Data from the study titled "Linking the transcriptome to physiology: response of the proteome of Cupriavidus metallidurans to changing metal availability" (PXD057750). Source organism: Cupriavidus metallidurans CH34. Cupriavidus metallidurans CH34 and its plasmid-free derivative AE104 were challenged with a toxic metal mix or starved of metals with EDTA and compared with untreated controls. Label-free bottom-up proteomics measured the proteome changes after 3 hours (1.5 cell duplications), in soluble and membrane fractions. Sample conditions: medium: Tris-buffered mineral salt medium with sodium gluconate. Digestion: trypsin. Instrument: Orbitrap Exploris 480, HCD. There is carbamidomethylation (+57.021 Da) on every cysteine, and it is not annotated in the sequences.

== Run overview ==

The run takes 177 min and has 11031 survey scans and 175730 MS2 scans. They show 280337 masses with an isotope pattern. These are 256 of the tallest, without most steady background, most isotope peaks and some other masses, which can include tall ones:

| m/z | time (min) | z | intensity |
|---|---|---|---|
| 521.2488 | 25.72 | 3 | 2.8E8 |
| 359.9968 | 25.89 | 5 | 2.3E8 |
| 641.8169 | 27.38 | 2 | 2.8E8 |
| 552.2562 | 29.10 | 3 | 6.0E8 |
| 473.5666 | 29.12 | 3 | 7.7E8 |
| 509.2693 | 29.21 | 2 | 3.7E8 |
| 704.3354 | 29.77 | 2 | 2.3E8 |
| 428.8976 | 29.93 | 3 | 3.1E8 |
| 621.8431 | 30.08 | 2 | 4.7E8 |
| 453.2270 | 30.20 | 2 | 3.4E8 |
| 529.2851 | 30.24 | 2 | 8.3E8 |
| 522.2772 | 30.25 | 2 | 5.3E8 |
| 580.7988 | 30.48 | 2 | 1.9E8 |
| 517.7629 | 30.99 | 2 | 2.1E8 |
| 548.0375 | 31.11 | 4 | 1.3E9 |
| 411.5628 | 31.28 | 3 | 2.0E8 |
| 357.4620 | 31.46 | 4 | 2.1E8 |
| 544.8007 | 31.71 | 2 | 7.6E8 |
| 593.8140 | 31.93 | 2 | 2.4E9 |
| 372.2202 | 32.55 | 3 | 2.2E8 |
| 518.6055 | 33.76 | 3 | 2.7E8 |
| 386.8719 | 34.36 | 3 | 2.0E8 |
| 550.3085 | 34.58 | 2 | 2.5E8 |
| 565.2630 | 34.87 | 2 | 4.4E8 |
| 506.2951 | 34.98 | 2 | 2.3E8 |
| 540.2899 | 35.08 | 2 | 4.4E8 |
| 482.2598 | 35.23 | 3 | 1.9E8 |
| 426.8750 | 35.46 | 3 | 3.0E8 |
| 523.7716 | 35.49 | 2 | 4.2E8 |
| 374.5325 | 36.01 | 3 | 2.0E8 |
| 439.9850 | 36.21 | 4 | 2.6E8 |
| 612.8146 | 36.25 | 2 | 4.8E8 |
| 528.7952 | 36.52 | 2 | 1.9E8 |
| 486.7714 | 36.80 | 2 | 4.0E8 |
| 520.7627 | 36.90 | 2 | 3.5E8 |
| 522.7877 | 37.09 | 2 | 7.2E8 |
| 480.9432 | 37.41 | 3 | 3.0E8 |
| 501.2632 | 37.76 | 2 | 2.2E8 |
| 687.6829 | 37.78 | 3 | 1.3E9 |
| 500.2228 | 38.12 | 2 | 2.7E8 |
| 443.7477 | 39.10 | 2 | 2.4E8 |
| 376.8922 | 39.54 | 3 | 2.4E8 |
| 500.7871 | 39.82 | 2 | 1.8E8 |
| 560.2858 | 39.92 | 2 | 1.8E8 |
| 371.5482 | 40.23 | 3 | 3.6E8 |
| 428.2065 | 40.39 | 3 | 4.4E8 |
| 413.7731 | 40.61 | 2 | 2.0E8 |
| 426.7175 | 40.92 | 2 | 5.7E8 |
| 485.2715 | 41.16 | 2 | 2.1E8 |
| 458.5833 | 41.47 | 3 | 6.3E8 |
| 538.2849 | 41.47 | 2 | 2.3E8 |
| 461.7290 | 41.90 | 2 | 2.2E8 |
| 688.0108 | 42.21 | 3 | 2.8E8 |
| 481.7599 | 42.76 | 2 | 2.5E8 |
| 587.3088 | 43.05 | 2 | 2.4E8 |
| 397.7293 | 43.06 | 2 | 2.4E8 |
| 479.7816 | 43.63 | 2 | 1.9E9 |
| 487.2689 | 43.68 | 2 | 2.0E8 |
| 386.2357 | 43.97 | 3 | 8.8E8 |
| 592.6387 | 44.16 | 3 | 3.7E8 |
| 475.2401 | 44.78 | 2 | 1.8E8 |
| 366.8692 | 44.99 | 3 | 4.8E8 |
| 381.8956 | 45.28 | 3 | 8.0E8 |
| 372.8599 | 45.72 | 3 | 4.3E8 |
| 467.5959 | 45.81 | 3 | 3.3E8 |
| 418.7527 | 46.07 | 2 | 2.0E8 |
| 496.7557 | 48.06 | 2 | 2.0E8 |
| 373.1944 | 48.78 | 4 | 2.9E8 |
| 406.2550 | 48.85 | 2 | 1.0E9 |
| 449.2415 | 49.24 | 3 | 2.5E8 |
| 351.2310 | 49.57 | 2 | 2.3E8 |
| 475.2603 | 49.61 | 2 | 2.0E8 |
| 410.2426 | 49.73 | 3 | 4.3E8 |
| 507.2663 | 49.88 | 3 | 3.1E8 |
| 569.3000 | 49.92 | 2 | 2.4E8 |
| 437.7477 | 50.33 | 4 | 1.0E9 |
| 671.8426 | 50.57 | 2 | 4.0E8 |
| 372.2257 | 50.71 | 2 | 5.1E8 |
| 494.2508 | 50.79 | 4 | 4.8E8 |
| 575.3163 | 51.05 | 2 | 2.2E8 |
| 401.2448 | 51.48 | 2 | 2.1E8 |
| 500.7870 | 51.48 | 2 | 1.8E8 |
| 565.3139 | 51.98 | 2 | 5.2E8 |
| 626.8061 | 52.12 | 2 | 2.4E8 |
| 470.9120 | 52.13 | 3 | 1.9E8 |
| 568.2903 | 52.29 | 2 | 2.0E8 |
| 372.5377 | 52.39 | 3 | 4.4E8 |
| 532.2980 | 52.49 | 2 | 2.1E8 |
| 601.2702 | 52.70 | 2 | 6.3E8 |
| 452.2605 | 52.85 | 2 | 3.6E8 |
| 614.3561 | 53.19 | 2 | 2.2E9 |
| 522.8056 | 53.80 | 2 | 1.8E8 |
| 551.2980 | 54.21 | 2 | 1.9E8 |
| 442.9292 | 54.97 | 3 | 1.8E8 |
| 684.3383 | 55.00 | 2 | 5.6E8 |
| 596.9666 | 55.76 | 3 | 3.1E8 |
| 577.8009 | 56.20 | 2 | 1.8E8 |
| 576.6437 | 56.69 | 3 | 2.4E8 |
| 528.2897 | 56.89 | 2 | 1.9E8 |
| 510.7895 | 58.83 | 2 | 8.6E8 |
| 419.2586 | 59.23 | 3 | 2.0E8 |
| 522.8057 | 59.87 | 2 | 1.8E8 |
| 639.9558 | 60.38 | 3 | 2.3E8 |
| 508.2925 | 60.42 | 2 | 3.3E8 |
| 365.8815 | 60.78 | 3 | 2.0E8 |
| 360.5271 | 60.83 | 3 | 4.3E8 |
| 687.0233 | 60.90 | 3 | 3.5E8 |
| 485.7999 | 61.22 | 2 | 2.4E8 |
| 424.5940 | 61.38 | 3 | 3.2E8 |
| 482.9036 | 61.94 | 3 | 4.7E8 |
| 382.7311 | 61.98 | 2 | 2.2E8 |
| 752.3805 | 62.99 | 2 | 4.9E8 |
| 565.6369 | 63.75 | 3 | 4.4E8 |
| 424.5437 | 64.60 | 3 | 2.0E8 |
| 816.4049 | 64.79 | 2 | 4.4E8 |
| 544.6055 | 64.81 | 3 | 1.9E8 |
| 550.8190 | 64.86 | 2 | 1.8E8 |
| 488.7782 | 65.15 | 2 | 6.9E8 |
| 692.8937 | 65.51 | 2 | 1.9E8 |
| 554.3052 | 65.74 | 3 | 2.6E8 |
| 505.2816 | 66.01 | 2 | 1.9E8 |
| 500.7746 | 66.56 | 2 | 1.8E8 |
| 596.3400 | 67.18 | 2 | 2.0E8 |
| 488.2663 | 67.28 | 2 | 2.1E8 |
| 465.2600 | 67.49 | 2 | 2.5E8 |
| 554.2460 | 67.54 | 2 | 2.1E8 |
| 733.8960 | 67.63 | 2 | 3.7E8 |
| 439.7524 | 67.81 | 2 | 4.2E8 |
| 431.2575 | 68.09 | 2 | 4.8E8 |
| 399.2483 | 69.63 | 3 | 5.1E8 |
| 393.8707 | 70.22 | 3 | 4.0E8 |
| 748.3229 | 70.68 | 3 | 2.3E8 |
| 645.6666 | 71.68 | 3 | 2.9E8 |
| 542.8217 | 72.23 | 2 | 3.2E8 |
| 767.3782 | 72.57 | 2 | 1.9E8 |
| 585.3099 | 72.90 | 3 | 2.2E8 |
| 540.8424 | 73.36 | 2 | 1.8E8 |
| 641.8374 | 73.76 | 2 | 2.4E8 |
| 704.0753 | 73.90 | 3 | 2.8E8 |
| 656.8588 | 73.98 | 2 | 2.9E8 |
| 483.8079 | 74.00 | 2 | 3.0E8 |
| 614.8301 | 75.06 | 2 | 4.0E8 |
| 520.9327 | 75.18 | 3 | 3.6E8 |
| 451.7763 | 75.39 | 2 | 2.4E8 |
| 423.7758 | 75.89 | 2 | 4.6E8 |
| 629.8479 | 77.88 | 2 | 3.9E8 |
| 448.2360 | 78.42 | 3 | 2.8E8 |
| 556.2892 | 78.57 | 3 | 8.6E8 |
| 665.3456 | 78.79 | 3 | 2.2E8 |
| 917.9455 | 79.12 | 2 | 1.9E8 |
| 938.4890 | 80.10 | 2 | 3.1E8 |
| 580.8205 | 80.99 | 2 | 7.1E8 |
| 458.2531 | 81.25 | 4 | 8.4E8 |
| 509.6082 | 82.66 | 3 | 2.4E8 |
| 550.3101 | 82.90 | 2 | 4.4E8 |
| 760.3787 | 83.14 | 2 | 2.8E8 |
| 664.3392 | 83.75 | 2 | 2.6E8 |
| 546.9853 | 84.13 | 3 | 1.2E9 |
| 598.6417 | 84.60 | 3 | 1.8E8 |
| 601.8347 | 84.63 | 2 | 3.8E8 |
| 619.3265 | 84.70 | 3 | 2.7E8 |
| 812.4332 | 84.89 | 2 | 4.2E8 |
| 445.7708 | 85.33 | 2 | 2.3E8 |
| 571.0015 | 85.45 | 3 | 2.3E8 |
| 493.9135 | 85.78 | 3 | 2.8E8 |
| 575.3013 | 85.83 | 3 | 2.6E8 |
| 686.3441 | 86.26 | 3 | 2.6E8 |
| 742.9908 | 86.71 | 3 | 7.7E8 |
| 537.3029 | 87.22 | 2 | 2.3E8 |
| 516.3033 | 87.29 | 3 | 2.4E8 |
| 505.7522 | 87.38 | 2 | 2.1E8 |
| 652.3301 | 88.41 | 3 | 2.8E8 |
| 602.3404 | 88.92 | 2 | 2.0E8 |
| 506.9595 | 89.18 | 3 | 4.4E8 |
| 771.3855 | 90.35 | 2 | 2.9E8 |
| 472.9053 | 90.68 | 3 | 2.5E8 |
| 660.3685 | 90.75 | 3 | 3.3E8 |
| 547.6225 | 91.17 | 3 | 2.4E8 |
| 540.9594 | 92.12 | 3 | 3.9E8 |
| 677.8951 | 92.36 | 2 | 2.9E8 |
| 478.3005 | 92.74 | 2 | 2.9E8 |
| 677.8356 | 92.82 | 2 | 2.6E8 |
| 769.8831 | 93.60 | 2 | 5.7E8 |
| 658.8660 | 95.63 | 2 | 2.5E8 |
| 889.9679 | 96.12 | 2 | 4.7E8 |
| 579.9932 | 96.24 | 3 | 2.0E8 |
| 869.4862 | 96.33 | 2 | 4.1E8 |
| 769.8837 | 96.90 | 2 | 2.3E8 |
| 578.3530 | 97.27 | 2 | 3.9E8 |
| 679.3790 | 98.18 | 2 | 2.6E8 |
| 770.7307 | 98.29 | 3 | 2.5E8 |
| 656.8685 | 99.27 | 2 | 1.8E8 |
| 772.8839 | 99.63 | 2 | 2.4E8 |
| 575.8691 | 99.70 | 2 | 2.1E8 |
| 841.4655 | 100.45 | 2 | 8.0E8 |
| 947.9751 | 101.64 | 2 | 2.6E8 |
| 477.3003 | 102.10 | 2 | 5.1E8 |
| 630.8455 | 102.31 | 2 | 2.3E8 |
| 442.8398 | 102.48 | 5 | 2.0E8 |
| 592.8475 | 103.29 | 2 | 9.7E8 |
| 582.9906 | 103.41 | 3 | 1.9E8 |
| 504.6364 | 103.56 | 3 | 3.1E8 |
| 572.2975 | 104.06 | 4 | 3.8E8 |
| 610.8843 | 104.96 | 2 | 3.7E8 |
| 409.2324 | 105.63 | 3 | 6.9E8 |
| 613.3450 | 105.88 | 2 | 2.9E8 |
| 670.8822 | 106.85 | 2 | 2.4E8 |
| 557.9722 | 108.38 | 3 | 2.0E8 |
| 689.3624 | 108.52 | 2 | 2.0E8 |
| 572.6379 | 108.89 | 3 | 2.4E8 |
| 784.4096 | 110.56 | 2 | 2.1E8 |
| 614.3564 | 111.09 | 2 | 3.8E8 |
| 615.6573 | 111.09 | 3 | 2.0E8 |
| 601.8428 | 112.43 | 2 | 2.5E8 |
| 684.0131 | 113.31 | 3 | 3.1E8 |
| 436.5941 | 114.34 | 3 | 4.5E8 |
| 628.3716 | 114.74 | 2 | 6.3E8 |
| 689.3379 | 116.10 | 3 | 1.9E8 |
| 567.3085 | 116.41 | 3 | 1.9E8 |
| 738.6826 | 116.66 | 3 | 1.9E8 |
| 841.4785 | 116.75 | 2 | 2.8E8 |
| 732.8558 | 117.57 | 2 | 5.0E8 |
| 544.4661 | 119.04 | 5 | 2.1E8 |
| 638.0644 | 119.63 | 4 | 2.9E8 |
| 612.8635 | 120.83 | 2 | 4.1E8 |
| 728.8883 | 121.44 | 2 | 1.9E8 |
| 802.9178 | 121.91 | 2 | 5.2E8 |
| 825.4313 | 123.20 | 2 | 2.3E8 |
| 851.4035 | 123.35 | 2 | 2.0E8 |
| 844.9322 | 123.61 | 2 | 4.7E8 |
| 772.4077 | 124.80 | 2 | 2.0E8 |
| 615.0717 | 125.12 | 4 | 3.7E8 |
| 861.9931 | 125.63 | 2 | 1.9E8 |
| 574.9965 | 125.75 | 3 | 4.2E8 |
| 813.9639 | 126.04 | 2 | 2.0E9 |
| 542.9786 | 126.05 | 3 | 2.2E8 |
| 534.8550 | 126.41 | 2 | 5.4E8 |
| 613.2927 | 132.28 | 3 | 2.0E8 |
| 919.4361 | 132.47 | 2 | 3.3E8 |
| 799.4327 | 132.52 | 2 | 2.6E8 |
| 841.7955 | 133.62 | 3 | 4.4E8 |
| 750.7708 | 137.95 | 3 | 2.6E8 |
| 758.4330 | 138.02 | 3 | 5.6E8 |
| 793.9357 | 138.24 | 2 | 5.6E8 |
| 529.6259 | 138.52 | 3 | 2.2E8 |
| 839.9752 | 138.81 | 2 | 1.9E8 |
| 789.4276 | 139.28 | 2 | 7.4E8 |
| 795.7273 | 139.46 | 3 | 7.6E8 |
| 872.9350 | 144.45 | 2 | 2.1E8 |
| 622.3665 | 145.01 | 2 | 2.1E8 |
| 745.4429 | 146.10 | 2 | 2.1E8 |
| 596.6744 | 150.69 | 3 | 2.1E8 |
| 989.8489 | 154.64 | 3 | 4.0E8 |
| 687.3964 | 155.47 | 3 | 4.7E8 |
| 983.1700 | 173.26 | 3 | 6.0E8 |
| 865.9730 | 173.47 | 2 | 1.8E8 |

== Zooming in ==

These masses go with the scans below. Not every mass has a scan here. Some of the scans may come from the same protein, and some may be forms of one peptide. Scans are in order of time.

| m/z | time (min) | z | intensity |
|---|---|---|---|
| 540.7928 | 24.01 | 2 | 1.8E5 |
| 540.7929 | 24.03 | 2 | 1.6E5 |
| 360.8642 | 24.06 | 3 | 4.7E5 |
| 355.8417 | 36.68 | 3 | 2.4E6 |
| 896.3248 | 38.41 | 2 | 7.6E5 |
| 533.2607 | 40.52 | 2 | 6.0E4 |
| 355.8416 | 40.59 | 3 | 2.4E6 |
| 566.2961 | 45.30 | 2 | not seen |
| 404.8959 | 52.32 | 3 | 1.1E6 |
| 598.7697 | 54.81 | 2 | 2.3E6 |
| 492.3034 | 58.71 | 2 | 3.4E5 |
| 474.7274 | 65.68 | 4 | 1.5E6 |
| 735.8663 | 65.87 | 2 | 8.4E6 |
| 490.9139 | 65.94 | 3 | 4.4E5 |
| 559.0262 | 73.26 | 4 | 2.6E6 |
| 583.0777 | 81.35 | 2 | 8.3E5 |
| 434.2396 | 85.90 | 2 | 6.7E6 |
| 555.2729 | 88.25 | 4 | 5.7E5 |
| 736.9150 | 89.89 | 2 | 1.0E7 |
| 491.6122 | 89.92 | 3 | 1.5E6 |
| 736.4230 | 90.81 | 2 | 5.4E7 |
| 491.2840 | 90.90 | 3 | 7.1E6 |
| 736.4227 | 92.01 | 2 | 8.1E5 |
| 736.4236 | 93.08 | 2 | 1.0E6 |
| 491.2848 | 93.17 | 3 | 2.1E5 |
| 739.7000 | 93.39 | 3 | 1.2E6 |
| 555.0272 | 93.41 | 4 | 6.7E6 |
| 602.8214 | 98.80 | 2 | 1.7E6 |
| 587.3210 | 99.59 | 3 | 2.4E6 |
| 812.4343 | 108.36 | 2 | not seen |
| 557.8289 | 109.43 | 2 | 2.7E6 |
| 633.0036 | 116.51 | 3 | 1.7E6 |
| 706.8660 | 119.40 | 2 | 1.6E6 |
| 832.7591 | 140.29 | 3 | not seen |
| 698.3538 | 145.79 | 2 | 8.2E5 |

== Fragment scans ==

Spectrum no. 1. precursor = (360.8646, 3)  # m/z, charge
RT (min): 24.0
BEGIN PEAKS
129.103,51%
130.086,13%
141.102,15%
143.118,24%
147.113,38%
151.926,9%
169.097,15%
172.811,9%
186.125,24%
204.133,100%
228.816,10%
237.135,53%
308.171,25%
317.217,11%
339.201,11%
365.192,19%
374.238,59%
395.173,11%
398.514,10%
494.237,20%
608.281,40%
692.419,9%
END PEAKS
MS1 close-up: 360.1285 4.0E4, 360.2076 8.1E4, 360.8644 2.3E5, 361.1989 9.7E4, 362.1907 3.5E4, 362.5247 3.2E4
Labelled peaks: 147.11 -> y1, 204.13 -> y2, 317.22 -> y3, 374.24 -> y4, 237.14 -> b2, 308.17 -> b3, 365.19 -> b4, 494.24 -> b5, 608.28 -> b6, 129.10 -> y1-18, 130.09 -> y1-17, 186.13 -> y2-18
Possible sequences:
- VHAGENVGIGK | 99%

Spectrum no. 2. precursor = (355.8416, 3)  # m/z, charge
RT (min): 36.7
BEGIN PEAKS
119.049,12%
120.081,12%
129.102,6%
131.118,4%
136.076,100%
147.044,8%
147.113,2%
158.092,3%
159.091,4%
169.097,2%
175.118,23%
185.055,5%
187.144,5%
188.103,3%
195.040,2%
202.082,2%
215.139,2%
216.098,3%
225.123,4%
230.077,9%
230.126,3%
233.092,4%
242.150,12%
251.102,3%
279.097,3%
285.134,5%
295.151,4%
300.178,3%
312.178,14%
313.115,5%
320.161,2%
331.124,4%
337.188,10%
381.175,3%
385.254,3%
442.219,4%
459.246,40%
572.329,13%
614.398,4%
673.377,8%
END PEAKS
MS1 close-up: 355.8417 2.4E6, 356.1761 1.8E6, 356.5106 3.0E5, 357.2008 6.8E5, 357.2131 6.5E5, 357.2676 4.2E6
Labelled peaks: 175.12 -> y1, 312.18 -> y2, 459.25 -> y3, 230.13 -> y3(2+), 572.33 -> y4, 331.12 -> b3, 158.09 -> y1-17, 295.15 -> y2-17, 442.22 -> y3-17, 313.12 -> b3-18, 216.10 -> a2, 233.09 -> int SY-18, 251.10 -> int SY, 285.13 -> int FH, 120.08 -> imm F, 136.08 -> imm Y
Possible sequences:
- DQSYLFHR | 50%
- DQSYFLHR | 25%
The order of two neighbouring residues is in doubt.

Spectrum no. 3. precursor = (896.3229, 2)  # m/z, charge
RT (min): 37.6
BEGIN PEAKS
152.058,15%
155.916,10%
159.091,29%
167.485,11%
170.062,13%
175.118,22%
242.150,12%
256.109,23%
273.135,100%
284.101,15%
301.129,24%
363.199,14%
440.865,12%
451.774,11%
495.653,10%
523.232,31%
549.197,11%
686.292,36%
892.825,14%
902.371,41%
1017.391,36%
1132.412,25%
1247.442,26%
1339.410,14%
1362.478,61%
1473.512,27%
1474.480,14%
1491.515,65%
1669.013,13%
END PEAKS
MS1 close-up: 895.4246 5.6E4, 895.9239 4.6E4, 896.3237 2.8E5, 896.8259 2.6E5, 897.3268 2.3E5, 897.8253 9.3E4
Labelled peaks: 175.12 -> y1, 363.20 -> y3, 523.23 -> y4, 686.29 -> y5, 902.37 -> y7, 1017.39 -> y8, 1132.41 -> y9, 1247.44 -> y10, 1362.48 -> y11, 1491.52 -> y12, 301.13 -> b2, 1473.51 -> y12-18, 1474.48 -> y12-17, 284.10 -> b2-17, 273.14 -> a2, 159.09 -> imm W
Possible sequences:
- NWEDDDDSEYCSTR | 99%

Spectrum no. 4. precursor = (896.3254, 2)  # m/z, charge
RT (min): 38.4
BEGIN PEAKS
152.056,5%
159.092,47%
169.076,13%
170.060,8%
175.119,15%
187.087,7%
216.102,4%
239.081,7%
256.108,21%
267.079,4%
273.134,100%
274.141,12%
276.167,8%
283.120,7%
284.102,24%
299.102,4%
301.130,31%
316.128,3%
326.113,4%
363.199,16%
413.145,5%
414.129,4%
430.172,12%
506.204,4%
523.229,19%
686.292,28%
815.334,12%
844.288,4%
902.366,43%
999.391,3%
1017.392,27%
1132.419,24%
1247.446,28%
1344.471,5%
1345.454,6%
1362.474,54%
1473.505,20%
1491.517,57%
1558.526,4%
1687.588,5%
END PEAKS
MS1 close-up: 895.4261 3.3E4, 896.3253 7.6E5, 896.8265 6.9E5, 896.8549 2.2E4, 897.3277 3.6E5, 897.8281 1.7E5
The same precursor as scan 3. Shared peaks include that scan's y4, y5, y7, y8, y9, y10, y11 and y12.
Labelled peaks: 175.12 -> y1, 276.17 -> y2, 363.20 -> y3, 523.23 -> y4, 686.29 -> y5, 815.33 -> y6, 902.37 -> y7, 1017.39 -> y8, 1132.42 -> y9, 1247.45 -> y10, 1362.47 -> y11, 1491.52 -> y12, 301.13 -> b2, 430.17 -> b3, 506.20 -> y4-17, 999.39 -> y8-18, 1344.47 -> y11-18, 1345.45 -> y11-17, 1473.51 -> y12-18, 283.12 -> b2-18, 284.10 -> b2-17, 413.15 -> b3-17, 273.13 -> a2, 316.13 -> int WE, 159.09 -> imm W
Possible sequences:
- NWEDDDDSEYCSTR | 99%

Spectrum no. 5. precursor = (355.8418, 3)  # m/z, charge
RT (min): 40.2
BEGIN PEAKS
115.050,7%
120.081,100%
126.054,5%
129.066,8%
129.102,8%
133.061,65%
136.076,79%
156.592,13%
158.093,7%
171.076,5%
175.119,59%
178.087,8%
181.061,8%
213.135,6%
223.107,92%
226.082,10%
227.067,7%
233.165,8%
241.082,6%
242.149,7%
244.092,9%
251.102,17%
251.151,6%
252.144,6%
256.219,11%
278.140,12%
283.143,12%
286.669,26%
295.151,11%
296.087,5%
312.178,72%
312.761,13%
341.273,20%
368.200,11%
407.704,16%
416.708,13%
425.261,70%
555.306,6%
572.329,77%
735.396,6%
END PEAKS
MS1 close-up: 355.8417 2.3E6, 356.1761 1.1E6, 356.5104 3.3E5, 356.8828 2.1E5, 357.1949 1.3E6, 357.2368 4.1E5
Labelled peaks: 175.12 -> y1, 312.18 -> y2, 156.59 -> y2(2+), 425.26 -> y3, 213.14 -> y3(2+), 572.33 -> y4, 286.67 -> y4(2+), 735.40 -> y5, 368.20 -> y5(2+), 244.09 -> b2, 158.09 -> y1-17, 295.15 -> y2-17, 555.31 -> y4-17, 226.08 -> b2-18, 227.07 -> b2-17, 223.11 -> int SY-28, 251.10 -> int SY, 251.15 -> int LH, 120.08 -> imm F, 136.08 -> imm Y
Possible sequences:
- DQSYFLHR | 99%

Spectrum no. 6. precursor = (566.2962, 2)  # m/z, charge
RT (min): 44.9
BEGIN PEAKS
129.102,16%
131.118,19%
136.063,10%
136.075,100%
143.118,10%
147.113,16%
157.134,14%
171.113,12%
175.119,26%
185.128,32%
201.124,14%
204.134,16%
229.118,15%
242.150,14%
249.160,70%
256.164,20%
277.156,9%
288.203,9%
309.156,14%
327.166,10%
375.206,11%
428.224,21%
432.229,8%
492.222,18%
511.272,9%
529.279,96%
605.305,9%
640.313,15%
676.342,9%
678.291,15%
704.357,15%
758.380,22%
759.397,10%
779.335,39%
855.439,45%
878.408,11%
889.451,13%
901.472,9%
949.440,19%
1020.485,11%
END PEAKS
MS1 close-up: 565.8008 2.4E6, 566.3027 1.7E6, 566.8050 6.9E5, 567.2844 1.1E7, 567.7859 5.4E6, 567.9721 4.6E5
Labelled peaks: 147.11 -> y1, 375.21 -> y3, 432.23 -> y4, 529.28 -> y5, 758.38 -> y7, 855.44 -> y8, 428.22 -> y8(2+), 277.16 -> b2, 129.10 -> y1-18, 640.31 -> y6-17, 249.16 -> a2, 309.16 -> int PTQ-18, 327.17 -> int PTQ, 136.08 -> imm Y
Possible sequences:
- YLPTQPGPMK | 99%
Likely interfering peptide: LAAVTADMADR, charge 2, m/z 567.28; its peaks: 175.12 -> y1, 185.13 -> b2, 256.16 -> b3, 492.22 -> y4, 678.29 -> y6, 779.34 -> y7, 878.41 -> y8, 949.44 -> y9

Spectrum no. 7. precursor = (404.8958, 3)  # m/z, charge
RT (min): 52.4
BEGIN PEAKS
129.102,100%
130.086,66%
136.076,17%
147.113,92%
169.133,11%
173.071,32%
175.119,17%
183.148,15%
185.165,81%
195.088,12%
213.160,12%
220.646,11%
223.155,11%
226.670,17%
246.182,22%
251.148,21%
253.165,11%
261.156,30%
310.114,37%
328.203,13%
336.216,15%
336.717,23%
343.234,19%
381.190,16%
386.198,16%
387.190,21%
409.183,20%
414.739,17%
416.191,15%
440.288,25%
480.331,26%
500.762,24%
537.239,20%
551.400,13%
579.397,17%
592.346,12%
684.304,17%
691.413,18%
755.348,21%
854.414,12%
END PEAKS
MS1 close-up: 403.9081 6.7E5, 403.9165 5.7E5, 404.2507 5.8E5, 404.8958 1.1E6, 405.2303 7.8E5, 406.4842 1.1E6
Labelled peaks: 147.11 -> y1, 246.18 -> y2, 592.35 -> y5, 691.41 -> y6, 414.74 -> y7(2+), 500.76 -> y9(2+), 213.16 -> b2, 129.10 -> y1-18, 130.09 -> y1-17, 185.17 -> a2, 310.11 -> int DGH, 409.18 -> int VDGH
Possible sequences:
- LVDGHVQFAVK | 99%

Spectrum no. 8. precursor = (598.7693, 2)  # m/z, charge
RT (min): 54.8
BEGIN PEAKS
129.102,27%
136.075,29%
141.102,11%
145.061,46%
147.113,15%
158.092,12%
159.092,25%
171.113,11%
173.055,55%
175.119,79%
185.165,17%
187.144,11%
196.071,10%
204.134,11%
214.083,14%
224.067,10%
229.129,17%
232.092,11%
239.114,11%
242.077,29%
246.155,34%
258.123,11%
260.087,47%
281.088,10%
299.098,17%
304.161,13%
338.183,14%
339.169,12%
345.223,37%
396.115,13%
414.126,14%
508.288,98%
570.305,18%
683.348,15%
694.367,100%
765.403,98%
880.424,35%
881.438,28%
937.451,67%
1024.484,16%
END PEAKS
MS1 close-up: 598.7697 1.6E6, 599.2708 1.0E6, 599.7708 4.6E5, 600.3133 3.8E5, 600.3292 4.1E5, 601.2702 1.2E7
Labelled peaks: 175.12 -> y1, 246.16 -> y2, 345.22 -> y3, 508.29 -> y4, 694.37 -> y5, 765.40 -> y6, 880.42 -> y7, 937.45 -> y8, 1024.48 -> y9, 173.06 -> b2, 260.09 -> b3, 158.09 -> y1-17, 229.13 -> y2-17, 242.08 -> b3-18, 299.10 -> b4-18, 414.13 -> b5-18, 145.06 -> a2, 232.09 -> a3, 171.11 -> int VA, 258.12 -> int AW, 136.08 -> imm Y, 159.09 -> imm W
Possible sequences:
- DGSGDAWYVAR | 99%

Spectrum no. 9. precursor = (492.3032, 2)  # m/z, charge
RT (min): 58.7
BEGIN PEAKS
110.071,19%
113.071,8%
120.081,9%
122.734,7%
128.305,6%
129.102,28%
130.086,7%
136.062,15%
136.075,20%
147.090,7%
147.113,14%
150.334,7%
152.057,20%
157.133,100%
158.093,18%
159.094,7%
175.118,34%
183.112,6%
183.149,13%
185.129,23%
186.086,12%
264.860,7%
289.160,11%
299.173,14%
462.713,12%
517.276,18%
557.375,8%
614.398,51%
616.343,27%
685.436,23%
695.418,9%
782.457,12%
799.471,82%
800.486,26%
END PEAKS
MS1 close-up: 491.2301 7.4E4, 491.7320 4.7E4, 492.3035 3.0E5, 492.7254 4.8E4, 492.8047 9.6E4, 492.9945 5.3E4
Labelled peaks: 175.12 -> y1, 557.38 -> y5, 614.40 -> y6, 685.44 -> y7, 799.47 -> y8, 185.13 -> b2, 299.17 -> b3, 158.09 -> y1-17, 782.46 -> y8-17, 157.13 -> a2, 186.09 -> int NA
Possible sequences:
- AINAGGIIVR | 99%

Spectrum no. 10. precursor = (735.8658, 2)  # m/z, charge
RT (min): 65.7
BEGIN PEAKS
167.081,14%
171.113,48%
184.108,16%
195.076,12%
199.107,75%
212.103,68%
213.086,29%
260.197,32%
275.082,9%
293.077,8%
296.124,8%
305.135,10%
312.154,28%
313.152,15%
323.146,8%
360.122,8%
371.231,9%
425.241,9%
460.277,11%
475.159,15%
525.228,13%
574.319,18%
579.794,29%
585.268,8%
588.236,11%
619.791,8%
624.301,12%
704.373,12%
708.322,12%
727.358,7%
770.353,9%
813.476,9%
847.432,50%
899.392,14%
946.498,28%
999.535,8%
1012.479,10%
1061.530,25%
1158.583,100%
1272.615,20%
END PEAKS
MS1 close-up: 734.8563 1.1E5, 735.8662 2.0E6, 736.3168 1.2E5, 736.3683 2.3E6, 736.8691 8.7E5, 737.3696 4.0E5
Labelled peaks: 260.20 -> y2, 460.28 -> y4, 574.32 -> y5, 847.43 -> y7, 946.50 -> y8, 1061.53 -> y9, 1158.58 -> y10, 579.79 -> y10(2+), 1272.62 -> y11, 199.11 -> b2, 313.15 -> b3, 525.23 -> b5, 624.30 -> b6, 371.23 -> y3-18, 296.12 -> b3-17, 171.11 -> a2, 727.36 -> p-17(2+), 184.11 -> int PN-28, 212.10 -> int PN, 213.09 -> int PD, 275.08 -> int CN, 312.15 -> int PDV, 425.24 -> int PDVL, 475.16 -> int CNAE, 585.27 -> int PDVLC
Possible sequences:
- TPNPDVLCNAEIK | 99%

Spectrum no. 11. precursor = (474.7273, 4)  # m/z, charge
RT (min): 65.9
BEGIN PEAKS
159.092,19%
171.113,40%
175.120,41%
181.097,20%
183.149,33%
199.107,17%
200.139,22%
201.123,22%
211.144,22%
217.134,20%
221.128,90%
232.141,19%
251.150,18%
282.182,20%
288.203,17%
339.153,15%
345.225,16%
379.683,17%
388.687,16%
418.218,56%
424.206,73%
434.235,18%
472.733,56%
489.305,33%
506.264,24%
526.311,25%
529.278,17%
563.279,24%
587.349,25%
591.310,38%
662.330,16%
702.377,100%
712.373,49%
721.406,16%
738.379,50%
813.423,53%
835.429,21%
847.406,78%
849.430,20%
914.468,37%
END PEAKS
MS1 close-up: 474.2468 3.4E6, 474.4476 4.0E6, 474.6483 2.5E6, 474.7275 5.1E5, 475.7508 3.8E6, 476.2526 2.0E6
Labelled peaks: none made
Possible sequences: no reliable match
Seems to contain ions of: SHDHLSVAPLAVEPTTGETHLR, charge 5, m/z 474.25; its peaks: 175.12 -> y1, 288.20 -> y2, 526.31 -> y4, 712.37 -> y6, 813.42 -> y7, 847.41 -> b8, 914.47 -> y8

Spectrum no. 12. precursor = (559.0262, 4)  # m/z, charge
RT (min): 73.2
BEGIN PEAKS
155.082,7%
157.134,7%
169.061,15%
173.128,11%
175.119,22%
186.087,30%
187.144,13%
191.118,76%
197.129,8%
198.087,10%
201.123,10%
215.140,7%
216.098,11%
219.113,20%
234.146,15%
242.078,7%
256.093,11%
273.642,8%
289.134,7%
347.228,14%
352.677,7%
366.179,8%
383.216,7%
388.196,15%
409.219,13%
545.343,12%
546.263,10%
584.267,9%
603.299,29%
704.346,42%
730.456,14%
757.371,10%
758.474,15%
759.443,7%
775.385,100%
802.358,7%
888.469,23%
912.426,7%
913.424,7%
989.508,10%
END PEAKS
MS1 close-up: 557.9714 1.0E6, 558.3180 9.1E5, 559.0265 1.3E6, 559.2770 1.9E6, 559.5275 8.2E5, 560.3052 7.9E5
Labelled peaks: 175.12 -> y1, 409.22 -> y3, 273.64 -> y4(2+), 603.30 -> y5, 704.35 -> y6, 352.68 -> y6(2+), 775.39 -> y7, 388.20 -> y7(2+), 888.47 -> y8, 989.51 -> y9, 219.11 -> b2, 802.36 -> b7, 757.37 -> y7-18, 191.12 -> a2, 173.13 -> int SL-28, 186.09 -> int AN, 187.14 -> int TI-28, 197.13 -> int TI-18, 198.09 -> int NT-18, 201.12 -> int SL, 215.14 -> int TI, 216.10 -> int NT, 366.18 -> int LDH
Possible sequences:
- AFLDHAM(+15.99)SLGANTIATGHYAR | 99%

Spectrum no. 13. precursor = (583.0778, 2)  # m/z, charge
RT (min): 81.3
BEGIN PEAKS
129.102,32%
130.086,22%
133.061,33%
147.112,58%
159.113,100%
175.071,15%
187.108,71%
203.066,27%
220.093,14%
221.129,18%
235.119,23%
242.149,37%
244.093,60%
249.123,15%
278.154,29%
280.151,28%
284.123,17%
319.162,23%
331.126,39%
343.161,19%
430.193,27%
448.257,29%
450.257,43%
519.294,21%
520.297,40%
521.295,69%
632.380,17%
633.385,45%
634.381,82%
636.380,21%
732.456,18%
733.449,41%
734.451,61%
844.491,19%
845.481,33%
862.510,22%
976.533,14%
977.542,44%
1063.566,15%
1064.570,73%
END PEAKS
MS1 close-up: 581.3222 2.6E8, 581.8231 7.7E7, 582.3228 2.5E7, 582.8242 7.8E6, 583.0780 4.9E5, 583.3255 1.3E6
Labelled peaks: none made
Possible sequences: no peptide assigned

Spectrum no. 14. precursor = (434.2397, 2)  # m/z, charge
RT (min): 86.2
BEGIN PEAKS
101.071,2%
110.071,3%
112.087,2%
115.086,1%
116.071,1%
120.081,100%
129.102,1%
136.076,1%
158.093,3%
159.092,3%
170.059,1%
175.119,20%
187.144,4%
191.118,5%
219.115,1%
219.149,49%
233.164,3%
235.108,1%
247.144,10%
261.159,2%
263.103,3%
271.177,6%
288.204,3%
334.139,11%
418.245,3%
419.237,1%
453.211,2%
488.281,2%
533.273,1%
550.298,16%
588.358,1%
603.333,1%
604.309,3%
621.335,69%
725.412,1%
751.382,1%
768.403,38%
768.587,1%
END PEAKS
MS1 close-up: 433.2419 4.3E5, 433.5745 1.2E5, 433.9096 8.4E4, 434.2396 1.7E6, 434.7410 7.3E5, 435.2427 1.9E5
Labelled peaks: 175.12 -> y1, 288.20 -> y2, 550.30 -> y4, 621.34 -> y5, 768.40 -> y6, 247.14 -> b2, 158.09 -> y1-17, 271.18 -> y2-17, 418.25 -> y3-17, 533.27 -> y4-17, 604.31 -> y5-17, 751.38 -> y6-17, 219.15 -> a2, 191.12 -> int FA-28, 219.12 -> int FA, 233.16 -> int FL-28, 235.11 -> int DF-28, 261.16 -> int FL, 263.10 -> int DF, 334.14 -> int FAD, 112.09 -> imm R-17, 120.08 -> imm F
Possible sequences:
- VFADFLR | 99%

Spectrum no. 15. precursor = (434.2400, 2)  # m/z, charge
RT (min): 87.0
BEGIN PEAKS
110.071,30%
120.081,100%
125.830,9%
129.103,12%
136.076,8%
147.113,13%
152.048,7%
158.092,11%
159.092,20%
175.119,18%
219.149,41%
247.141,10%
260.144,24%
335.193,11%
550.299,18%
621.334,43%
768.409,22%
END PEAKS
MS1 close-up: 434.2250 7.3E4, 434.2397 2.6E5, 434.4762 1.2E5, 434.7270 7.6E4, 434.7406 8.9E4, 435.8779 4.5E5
The same precursor as scan 14. The peaks in common include scan 14's b2, y1, y4, y5 and y6.
Labelled peaks: 175.12 -> y1, 550.30 -> y4, 621.33 -> y5, 768.41 -> y6, 247.14 -> b2, 158.09 -> y1-17, 219.15 -> a2, 120.08 -> imm F
Possible sequences:
- VFADFLR | 98%

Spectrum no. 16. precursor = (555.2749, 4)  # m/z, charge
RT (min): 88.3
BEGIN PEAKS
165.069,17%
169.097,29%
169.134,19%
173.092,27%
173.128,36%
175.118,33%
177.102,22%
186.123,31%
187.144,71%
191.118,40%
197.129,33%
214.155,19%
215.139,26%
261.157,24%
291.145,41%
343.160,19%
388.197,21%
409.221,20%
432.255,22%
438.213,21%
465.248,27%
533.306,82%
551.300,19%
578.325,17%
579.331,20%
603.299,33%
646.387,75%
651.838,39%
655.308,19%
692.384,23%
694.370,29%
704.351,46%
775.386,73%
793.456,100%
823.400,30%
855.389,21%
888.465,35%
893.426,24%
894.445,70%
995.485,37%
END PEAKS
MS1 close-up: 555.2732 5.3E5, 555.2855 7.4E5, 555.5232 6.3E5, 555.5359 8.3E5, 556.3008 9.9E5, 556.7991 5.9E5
Relative to scan 12, this peptide measures about 15.01 Da lighter. Shared peaks include that scan's y1, y3, y5, y6, y7, y7(2+) and y8.
Labelled peaks: 175.12 -> y1, 409.22 -> y3, 603.30 -> y5, 704.35 -> y6, 775.39 -> y7, 388.20 -> y7(2+), 888.47 -> y8, 655.31 -> b6, 855.39 -> b8-18, 191.12 -> a2
Possible sequences:
- AFLDHAMSLGAN(+0.98)TIATGHYAR | 55%
- AFLDHAMSLGANTIATGHYAR via the M+1 peak | 35%
A deamidated peptide is hard to tell from a heavier isotope of the unmodified one.

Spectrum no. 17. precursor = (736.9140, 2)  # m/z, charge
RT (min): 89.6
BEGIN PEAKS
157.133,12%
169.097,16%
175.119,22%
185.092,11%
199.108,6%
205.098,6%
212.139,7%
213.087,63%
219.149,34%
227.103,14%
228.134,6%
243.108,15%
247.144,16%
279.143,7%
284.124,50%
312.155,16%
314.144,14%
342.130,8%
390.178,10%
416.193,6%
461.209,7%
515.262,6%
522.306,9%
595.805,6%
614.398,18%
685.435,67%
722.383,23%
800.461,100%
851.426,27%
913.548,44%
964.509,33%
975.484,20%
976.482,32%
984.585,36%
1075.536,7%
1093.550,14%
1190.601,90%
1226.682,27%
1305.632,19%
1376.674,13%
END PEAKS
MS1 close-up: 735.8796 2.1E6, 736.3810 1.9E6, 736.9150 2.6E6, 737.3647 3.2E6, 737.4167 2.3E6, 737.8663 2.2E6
Compared with scan 9, the neutral mass is about 489.22 Da heavier. Recurring here: that scan's y1, y6 and y7.
Labelled peaks: 175.12 -> y1, 614.40 -> y6, 685.44 -> y7, 800.46 -> y8, 913.55 -> y9, 984.59 -> y10, 1226.68 -> y13, 247.14 -> b2, 219.15 -> a2, 228.13 -> int GGI, 243.11 -> int GGQ, 314.14 -> int GGQA, 390.18 -> int FGGQ
Possible sequences:
- VFGGQAIN(+0.98)AGGIIVR | 99%

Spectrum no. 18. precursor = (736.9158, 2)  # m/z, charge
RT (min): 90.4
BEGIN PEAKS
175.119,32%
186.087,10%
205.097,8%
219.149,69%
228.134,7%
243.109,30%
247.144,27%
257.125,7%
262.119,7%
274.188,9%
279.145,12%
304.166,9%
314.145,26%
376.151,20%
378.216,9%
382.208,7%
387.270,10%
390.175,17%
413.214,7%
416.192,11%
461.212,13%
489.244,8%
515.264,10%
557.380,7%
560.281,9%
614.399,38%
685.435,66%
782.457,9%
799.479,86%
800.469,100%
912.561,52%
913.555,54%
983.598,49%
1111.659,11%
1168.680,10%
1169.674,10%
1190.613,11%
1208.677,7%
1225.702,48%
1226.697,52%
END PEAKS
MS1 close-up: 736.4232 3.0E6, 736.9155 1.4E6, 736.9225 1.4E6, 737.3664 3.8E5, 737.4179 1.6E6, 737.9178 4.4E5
Labelled peaks: 175.12 -> y1, 274.19 -> y2, 387.27 -> y3, 557.38 -> y5, 614.40 -> y6, 685.44 -> y7, 799.48 -> y8, 912.56 -> y9, 983.60 -> y10, 1111.66 -> y11, 1168.68 -> y12, 1225.70 -> y13, 247.14 -> b2, 304.17 -> b3, 489.24 -> b5, 560.28 -> b6, 782.46 -> y8-17, 1208.68 -> y13-17, 219.15 -> a2, 186.09 -> int GQ, 205.10 -> int FG, 228.13 -> int IN, 243.11 -> int GGQ, 257.13 -> int GQA, 262.12 -> int FGG, 314.15 -> int GGQA, 390.18 -> int FGGQ, 1169.67 -> y12 iso1, 1226.70 -> y13 iso1
Possible sequences:
- VFGGQAINAGGIIVR via the M+1 peak | 90%

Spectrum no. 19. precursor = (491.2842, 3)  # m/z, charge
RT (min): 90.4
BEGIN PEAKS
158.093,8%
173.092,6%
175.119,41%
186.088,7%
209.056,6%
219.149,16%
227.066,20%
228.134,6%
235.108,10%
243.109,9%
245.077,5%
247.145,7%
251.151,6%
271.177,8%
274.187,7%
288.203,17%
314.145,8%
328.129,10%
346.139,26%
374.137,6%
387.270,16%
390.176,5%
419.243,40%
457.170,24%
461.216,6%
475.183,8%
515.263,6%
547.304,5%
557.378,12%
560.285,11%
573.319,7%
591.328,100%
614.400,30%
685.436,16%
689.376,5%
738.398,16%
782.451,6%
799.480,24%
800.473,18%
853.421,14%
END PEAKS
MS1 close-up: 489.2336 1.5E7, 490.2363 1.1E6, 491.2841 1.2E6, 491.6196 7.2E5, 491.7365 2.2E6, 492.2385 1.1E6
Relative to scan 17, this peptide measures about 0.98 Da lighter. Shared peaks include that scan's b2, y1, y6 and y7. Shifted by that mass: scan 17's y8 to 799.48.
Labelled peaks: 175.12 -> y1, 274.19 -> y2, 387.27 -> y3, 557.38 -> y5, 614.40 -> y6, 685.44 -> y7, 799.48 -> y8, 247.15 -> b2, 560.29 -> b6, 158.09 -> y1-17, 782.45 -> y8-17, 219.15 -> a2, 186.09 -> int AGG, 228.13 -> int GGI, 243.11 -> int GGQ, 314.15 -> int GGQA, 390.18 -> int FGGQ
Possible sequences:
- VFGGQAINAGGIIVR | 99%

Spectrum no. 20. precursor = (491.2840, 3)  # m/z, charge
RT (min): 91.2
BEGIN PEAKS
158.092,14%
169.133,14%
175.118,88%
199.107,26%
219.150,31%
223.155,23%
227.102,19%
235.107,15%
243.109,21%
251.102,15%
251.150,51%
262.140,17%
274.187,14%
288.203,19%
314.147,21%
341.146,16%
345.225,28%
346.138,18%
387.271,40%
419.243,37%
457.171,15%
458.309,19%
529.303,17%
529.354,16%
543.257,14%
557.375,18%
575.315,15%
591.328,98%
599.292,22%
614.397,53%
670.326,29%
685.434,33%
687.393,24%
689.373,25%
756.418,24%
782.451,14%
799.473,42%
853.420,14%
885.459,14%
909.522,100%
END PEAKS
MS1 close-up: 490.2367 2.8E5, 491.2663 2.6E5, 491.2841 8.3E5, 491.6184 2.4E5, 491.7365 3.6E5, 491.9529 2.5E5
The same precursor as scan 19. Recurring here: scan 19's y1, y2, y3, y5, y6, y7 and y8.
Labelled peaks: 175.12 -> y1, 274.19 -> y2, 387.27 -> y3, 557.38 -> y5, 614.40 -> y6, 685.43 -> y7, 799.47 -> y8, 158.09 -> y1-17, 782.45 -> y8-17, 543.26 -> b6-17, 219.15 -> a2, 243.11 -> int GGQ, 314.15 -> int GGQA
Possible sequences:
- VFGGQAINAGGIIVR | 99%

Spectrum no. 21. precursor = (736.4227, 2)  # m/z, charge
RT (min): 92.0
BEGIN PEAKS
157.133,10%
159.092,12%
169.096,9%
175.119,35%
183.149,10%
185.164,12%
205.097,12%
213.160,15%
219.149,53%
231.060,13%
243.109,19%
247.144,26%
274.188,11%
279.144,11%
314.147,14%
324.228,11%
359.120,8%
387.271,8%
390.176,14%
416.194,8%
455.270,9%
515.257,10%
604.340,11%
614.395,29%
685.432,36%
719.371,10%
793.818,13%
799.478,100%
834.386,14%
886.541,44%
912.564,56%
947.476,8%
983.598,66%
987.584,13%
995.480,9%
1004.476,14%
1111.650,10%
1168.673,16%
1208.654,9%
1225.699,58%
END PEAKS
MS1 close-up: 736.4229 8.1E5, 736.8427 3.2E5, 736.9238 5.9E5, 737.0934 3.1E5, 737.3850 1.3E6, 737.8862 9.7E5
Same neutral mass as scan 19, in a different charge state, but 2 min later. Shared peaks include scan 19's b2, y1, y2, y3, y6, y7 and y8.
Labelled peaks: 175.12 -> y1, 274.19 -> y2, 387.27 -> y3, 614.40 -> y6, 685.43 -> y7, 799.48 -> y8, 912.56 -> y9, 983.60 -> y10, 1111.65 -> y11, 1168.67 -> y12, 1225.70 -> y13, 247.14 -> b2, 1208.65 -> y13-17, 219.15 -> a2, 185.16 -> int IV-28, 205.10 -> int FG, 213.16 -> int IV, 243.11 -> int GGQ, 314.15 -> int GGQA, 390.18 -> int FGGQ
Possible sequences:
- VFGGQAINAGGIIVR | 99%

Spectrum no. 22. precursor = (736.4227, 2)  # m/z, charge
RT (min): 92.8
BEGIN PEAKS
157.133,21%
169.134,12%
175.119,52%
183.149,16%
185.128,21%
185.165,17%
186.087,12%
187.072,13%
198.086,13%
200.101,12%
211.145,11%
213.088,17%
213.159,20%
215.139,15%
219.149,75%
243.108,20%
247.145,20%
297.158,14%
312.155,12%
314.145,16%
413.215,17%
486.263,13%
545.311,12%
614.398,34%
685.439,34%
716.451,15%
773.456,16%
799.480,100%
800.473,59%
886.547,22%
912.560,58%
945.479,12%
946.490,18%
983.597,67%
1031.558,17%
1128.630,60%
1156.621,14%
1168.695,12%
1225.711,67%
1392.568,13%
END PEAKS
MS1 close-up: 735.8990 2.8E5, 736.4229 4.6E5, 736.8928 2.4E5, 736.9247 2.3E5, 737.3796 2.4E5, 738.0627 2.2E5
The same precursor as scan 21. The peaks in common include scan 21's y1, y6, y7, y8, y9, y10, y12 and y13.
Labelled peaks: 175.12 -> y1, 614.40 -> y6, 685.44 -> y7, 799.48 -> y8, 912.56 -> y9, 983.60 -> y10, 1168.70 -> y12, 1225.71 -> y13, 247.15 -> b2, 219.15 -> a2, 157.13 -> int AI-28, 185.13 -> int AI, 185.17 -> int IV-28, 186.09 -> int GQ, 200.10 -> int QA, 213.16 -> int IV, 243.11 -> int GGQ, 314.15 -> int GGQA
Possible sequences:
- VFGGQAINAGGIIVR | 99%

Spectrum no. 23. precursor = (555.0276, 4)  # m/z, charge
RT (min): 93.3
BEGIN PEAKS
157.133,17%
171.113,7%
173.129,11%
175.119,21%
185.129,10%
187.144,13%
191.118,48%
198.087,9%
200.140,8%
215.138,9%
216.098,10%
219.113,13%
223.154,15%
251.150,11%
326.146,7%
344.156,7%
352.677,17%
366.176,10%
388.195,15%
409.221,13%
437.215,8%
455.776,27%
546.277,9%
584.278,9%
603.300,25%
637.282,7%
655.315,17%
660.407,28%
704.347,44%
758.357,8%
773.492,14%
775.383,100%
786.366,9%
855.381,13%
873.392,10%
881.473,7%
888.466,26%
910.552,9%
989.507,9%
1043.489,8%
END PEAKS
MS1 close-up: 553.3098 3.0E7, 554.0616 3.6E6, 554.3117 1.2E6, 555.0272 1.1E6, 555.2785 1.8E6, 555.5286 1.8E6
Compared with scan 12, this peptide measures about 15.99 Da lighter. Recurring here: scan 12's y3, y5, y6, y6(2+), y7, y7(2+), y8 and y9. Shifted by that mass: that scan's b7 to 786.37.
Labelled peaks: 175.12 -> y1, 409.22 -> y3, 546.28 -> y4, 603.30 -> y5, 704.35 -> y6, 352.68 -> y6(2+), 775.38 -> y7, 388.20 -> y7(2+), 888.47 -> y8, 989.51 -> y9, 219.11 -> b2, 584.28 -> b5, 655.32 -> b6, 786.37 -> b7, 873.39 -> b8, 1043.49 -> b10, 758.36 -> y7-17, 855.38 -> b8-18, 191.12 -> a2, 157.13 -> int IA-28, 171.11 -> int LG, 185.13 -> int IA, 187.14 -> int TI-28, 198.09 -> int NT-18, 215.14 -> int TI, 216.10 -> int NT, 344.16 -> int GANT, 366.18 -> int LDH, 437.22 -> int LDHA
Possible sequences:
- AFLDHAMSLGANTIATGHYAR | 99%

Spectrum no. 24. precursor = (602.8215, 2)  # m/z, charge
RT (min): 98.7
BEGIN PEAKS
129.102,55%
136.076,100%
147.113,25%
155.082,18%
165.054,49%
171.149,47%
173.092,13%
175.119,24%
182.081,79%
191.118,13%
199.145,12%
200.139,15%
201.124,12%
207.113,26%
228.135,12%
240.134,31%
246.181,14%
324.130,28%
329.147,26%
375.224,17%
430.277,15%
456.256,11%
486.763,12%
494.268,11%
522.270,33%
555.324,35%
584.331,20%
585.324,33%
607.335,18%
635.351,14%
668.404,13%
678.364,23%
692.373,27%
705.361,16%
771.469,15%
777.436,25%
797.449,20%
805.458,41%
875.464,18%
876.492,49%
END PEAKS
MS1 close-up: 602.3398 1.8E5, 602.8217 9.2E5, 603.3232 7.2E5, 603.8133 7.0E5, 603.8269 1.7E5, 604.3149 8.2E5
Labelled peaks: 182.08 -> y1, 329.15 -> y2, 199.15 -> b2, 522.27 -> b5, 635.35 -> b6, 692.37 -> b7, 805.46 -> b8, 876.49 -> b9, 171.15 -> a2, 494.27 -> a5, 324.13 -> int GEH, 136.08 -> imm Y
Possible sequences:
- VVGEHIGLAFY | 99%

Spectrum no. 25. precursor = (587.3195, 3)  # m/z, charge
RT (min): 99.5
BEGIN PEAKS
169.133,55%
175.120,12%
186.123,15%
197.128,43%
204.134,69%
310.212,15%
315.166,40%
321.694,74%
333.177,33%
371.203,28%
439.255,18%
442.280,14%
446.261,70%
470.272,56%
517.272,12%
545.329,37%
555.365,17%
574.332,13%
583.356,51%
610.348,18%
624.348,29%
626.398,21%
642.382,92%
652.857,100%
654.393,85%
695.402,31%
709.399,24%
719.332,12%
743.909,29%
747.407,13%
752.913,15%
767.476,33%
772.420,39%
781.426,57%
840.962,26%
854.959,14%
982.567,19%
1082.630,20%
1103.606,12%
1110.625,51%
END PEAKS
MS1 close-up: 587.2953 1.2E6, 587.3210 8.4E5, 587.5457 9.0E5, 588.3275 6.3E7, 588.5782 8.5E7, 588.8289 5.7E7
Labelled peaks: 175.12 -> y1, 574.33 -> y5, 752.91 -> y13(2+), 772.42 -> y14-18(2+)
Possible sequences:
- VVGEHIGLAFYTLGQR | 60%

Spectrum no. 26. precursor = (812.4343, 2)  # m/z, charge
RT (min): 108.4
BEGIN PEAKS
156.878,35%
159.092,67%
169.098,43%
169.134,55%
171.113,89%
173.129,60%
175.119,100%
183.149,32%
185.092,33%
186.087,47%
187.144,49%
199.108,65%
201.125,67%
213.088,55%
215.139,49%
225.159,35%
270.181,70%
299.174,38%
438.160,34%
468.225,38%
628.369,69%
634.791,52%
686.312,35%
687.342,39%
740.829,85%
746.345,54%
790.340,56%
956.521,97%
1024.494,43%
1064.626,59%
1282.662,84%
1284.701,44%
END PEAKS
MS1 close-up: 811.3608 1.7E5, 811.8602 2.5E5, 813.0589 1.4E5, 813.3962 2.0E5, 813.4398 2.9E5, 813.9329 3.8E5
Labelled peaks: none made
Possible sequences: no reliable match

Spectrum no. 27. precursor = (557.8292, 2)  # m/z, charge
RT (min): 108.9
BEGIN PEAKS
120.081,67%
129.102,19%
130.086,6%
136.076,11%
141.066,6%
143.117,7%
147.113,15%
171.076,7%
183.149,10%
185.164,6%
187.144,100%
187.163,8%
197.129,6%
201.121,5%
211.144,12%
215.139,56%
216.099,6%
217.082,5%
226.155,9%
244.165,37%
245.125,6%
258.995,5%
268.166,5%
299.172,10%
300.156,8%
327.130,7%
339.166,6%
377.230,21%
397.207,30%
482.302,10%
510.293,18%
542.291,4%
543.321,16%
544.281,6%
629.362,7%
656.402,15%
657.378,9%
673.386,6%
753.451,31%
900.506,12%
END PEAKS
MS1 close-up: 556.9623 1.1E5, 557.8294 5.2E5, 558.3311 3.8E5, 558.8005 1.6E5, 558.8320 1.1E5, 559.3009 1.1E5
Labelled peaks: 147.11 -> y1, 244.17 -> y2, 543.32 -> y5, 656.40 -> y6, 753.45 -> y7, 377.23 -> y7(2+), 900.51 -> y8, 215.14 -> b2, 629.36 -> b6, 129.10 -> y1-18, 130.09 -> y1-17, 226.16 -> y2-18, 197.13 -> b2-18, 187.14 -> a2, 183.15 -> int PL-28, 211.14 -> int PL, 268.17 -> int PLG, 300.16 -> int LGE, 397.21 -> int PLGE, 510.29 -> int PLGEI, 120.08 -> imm F
Possible sequences:
- TLFPLGEIPK | 99%

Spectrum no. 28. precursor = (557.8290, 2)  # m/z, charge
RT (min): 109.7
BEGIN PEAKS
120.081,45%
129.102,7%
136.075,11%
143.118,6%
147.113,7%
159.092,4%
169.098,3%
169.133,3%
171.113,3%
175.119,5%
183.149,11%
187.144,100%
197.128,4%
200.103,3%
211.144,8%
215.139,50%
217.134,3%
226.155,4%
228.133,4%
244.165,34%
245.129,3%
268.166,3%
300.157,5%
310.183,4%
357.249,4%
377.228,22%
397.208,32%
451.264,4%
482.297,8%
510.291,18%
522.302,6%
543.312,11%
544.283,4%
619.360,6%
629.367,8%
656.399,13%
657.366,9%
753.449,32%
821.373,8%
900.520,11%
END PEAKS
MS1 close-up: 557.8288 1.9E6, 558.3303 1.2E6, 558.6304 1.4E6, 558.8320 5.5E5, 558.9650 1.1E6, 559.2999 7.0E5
Same precursor as scan 27. Recurring here: scan 27's b6, y1, y2, y5, y6, y7, y7(2+) and y8.
Labelled peaks: 147.11 -> y1, 244.17 -> y2, 357.25 -> y3, 543.31 -> y5, 656.40 -> y6, 753.45 -> y7, 377.23 -> y7(2+), 900.52 -> y8, 215.14 -> b2, 629.37 -> b6, 129.10 -> y1-18, 226.16 -> y2-18, 197.13 -> b2-18, 187.14 -> a2, 143.12 -> int LG-28, 171.11 -> int LG, 183.15 -> int PL-28, 211.14 -> int PL, 217.13 -> int FP-28, 245.13 -> int FP, 268.17 -> int PLG, 300.16 -> int LGE, 397.21 -> int PLGE, 510.29 -> int PLGEI, 120.08 -> imm F
Possible sequences:
- TLFPLGEIPK | 99%

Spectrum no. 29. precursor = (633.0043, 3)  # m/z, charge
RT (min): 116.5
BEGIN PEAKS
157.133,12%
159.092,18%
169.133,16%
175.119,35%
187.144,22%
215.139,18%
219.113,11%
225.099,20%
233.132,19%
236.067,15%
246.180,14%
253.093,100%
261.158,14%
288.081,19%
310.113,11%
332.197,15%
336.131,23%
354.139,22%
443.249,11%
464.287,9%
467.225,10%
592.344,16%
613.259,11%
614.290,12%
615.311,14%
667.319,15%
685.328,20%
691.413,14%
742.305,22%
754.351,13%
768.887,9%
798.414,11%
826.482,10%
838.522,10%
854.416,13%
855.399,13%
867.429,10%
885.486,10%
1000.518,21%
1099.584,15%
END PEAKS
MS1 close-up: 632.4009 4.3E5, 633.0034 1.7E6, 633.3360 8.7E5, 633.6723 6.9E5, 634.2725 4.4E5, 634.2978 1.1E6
Relative to scan 7, this peptide measures about 684.33 Da heavier. The peaks in common include scan 7's y2, y5 and y6.
Labelled peaks: 246.18 -> y2, 464.29 -> y4, 592.34 -> y5, 691.41 -> y6, 885.49 -> y8, 443.25 -> y8(2+), 1000.52 -> y9, 1099.58 -> y10, 253.09 -> b2, 354.14 -> b3, 467.23 -> b4, 614.29 -> b5, 685.33 -> b6, 798.41 -> b7, 336.13 -> b3-18, 667.32 -> b6-18, 867.43 -> b16-17(2+), 225.10 -> a2, 187.14 -> int TL-28, 215.14 -> int TL, 219.11 -> int FA, 261.16 -> int LF, 310.11 -> int DGH, 332.20 -> int LFA
Possible sequences:
- DHTLFALVDGHVQFAVK | 99%

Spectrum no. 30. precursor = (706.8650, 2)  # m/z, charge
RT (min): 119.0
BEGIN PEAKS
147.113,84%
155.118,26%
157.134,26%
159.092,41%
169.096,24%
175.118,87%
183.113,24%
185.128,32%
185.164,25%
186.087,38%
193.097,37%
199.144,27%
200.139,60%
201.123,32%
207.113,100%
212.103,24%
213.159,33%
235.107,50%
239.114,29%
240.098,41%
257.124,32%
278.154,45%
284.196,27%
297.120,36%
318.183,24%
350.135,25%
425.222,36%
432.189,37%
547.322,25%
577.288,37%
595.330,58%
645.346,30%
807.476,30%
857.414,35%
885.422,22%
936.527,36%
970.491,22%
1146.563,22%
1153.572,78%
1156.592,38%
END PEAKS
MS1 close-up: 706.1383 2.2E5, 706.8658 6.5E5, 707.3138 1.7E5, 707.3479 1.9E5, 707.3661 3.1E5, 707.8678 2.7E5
Labelled peaks: 147.11 -> y1, 278.15 -> y2, 425.22 -> y3, 595.33 -> y5, 807.48 -> y7, 936.53 -> y8, 1156.59 -> y10, 257.12 -> b2, 239.11 -> b2-18, 240.10 -> b2-17, 297.12 -> b3-17, 857.41 -> b8-18, 970.49 -> b9-18, 284.20 -> int IGL, 318.18 -> int GLF, 350.14 -> int GYE
Possible sequences:
- QQGYEVIGLFMK | 99%

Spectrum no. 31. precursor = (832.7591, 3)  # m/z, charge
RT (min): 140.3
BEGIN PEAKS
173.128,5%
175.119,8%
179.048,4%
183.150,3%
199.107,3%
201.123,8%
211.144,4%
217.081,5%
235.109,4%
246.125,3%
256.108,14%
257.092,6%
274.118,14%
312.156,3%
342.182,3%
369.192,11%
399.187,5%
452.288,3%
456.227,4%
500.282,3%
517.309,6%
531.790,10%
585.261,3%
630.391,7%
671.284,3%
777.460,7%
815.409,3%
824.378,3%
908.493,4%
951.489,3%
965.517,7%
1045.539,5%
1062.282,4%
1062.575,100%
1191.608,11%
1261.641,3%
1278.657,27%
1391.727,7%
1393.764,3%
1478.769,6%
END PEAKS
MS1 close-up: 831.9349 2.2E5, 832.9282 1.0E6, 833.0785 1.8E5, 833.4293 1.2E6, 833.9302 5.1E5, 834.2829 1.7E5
Labelled peaks: none made
Possible sequences: unidentified
Seems to contain ions of: WSLSEPGMFLTQLR, charge 2, m/z 832.93; its peaks: 175.12 -> y1, 274.12 -> b2, 517.31 -> y4, 630.39 -> y5, 777.46 -> y6, 965.52 -> y8, 1062.58 -> y9, 1278.66 -> y11, 1391.73 -> y12, 1478.77 -> y13

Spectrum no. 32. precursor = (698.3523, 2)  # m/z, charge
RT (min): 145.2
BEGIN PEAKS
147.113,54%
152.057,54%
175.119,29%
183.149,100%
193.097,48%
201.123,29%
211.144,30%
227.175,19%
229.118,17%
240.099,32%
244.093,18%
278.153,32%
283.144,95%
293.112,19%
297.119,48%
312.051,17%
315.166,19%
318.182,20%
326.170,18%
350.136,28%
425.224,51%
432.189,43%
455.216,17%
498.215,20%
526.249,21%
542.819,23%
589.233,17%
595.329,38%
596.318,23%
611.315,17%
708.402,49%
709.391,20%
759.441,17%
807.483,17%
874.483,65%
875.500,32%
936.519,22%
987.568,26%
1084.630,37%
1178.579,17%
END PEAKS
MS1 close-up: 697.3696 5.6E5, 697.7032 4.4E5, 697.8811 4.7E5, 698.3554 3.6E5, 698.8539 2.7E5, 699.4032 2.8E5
Relative to scan 30, this peptide measures about 17.03 Da lighter. The peaks in common include scan 30's y1, y2, y3, y5, y7 and y8. Shifted by that mass: that scan's b2 to 240.10.
Labelled peaks: 147.11 -> y1, 278.15 -> y2, 425.22 -> y3, 595.33 -> y5, 708.40 -> y6, 807.48 -> y7, 936.52 -> y8, 240.10 -> b2, 297.12 -> b3, 589.23 -> b5, 318.18 -> int GLF, 350.14 -> int GYE
Possible sequences:
- (-17.03)-QQGYEVIGLFMK | 99%

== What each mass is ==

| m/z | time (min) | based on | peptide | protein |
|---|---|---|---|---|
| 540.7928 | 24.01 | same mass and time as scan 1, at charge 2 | VHAGENVGIGK | rpmA |
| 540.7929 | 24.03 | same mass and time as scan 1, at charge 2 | VHAGENVGIGK | rpmA |
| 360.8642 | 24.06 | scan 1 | VHAGENVGIGK | rpmA |
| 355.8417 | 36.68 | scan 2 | DQSYLFHR (uncertain) | - |
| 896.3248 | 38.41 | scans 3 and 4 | NWEDDDDSEYCSTR | mnmA |
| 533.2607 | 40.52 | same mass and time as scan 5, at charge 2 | DQSYFLHR | mnmA |
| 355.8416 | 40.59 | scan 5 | DQSYFLHR | mnmA |
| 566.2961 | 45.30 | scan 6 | YLPTQPGPMK | mnmA |
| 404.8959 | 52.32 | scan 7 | LVDGHVQFAVK | rpmA |
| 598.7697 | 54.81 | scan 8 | DGSGDAWYVAR | mnmA |
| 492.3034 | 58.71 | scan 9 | AINAGGIIVR | rpmA |
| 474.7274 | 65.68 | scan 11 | unknown | - |
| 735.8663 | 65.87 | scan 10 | TPNPDVLCNAEIK | mnmA |
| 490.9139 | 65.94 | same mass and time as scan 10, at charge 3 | TPNPDVLCNAEIK | mnmA |
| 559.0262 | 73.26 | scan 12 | AFLDHAM(+15.99)SLGANTIATGHYAR | mnmA |
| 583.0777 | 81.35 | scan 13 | unknown | - |
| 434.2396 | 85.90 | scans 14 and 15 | VFADFLR | mnmA |
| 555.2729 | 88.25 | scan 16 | AFLDHAMSLGAN(+0.98)TIATGHYAR (uncertain) | mnmA |
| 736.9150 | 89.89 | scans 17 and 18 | VFGGQAIN(+0.98)AGGIIVR | rpmA |
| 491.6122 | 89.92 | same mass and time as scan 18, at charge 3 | VFGGQAINAGGIIVR via the M+1 peak | rpmA |
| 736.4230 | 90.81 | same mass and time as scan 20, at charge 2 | VFGGQAINAGGIIVR | rpmA |
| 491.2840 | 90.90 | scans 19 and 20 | VFGGQAINAGGIIVR | rpmA |
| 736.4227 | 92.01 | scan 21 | VFGGQAINAGGIIVR | rpmA |
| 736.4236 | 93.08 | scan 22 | VFGGQAINAGGIIVR | rpmA |
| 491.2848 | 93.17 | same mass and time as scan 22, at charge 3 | VFGGQAINAGGIIVR | rpmA |
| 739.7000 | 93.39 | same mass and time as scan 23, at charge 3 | AFLDHAMSLGANTIATGHYAR | mnmA |
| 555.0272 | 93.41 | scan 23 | AFLDHAMSLGANTIATGHYAR | mnmA |
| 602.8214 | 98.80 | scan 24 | VVGEHIGLAFY | mnmA |
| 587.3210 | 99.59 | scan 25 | VVGEHIGLAFYTLGQR (uncertain) | mnmA, if the peptide is right |
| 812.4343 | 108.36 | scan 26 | unknown | - |
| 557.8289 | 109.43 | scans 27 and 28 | TLFPLGEIPK | mnmA |
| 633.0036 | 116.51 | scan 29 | DHTLFALVDGHVQFAVK | rpmA |
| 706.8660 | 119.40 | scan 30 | QQGYEVIGLFMK | mnmA |
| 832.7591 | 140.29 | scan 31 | unknown | - |
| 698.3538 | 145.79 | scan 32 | (-17.03)-QQGYEVIGLFMK | mnmA |

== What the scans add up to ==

- Scans 1, 7, 9, 17, 18, 19, 20, 21, 22 and 29: 5 peptides of Large ribosomal subunit protein bL27 (rpmA, Q1LIP9). These scans cover residues 25-39 and 45-72 of its 86 residues.
- Scans 3, 4, 5, 6, 8, 10, 12, 14, 15, 16, 23, 24, 27, 28, 30 and 32: 10 peptides of tRNA-specific 2-thiouridylase MnmA (mnmA, Q1LJ45). These scans cover residues 25-50, 80-86, 93-105, 108-128, 148-155, 164-173, 211-220, 226-236 and 251-261 of its 359 residues. Scan 25 may belong here too.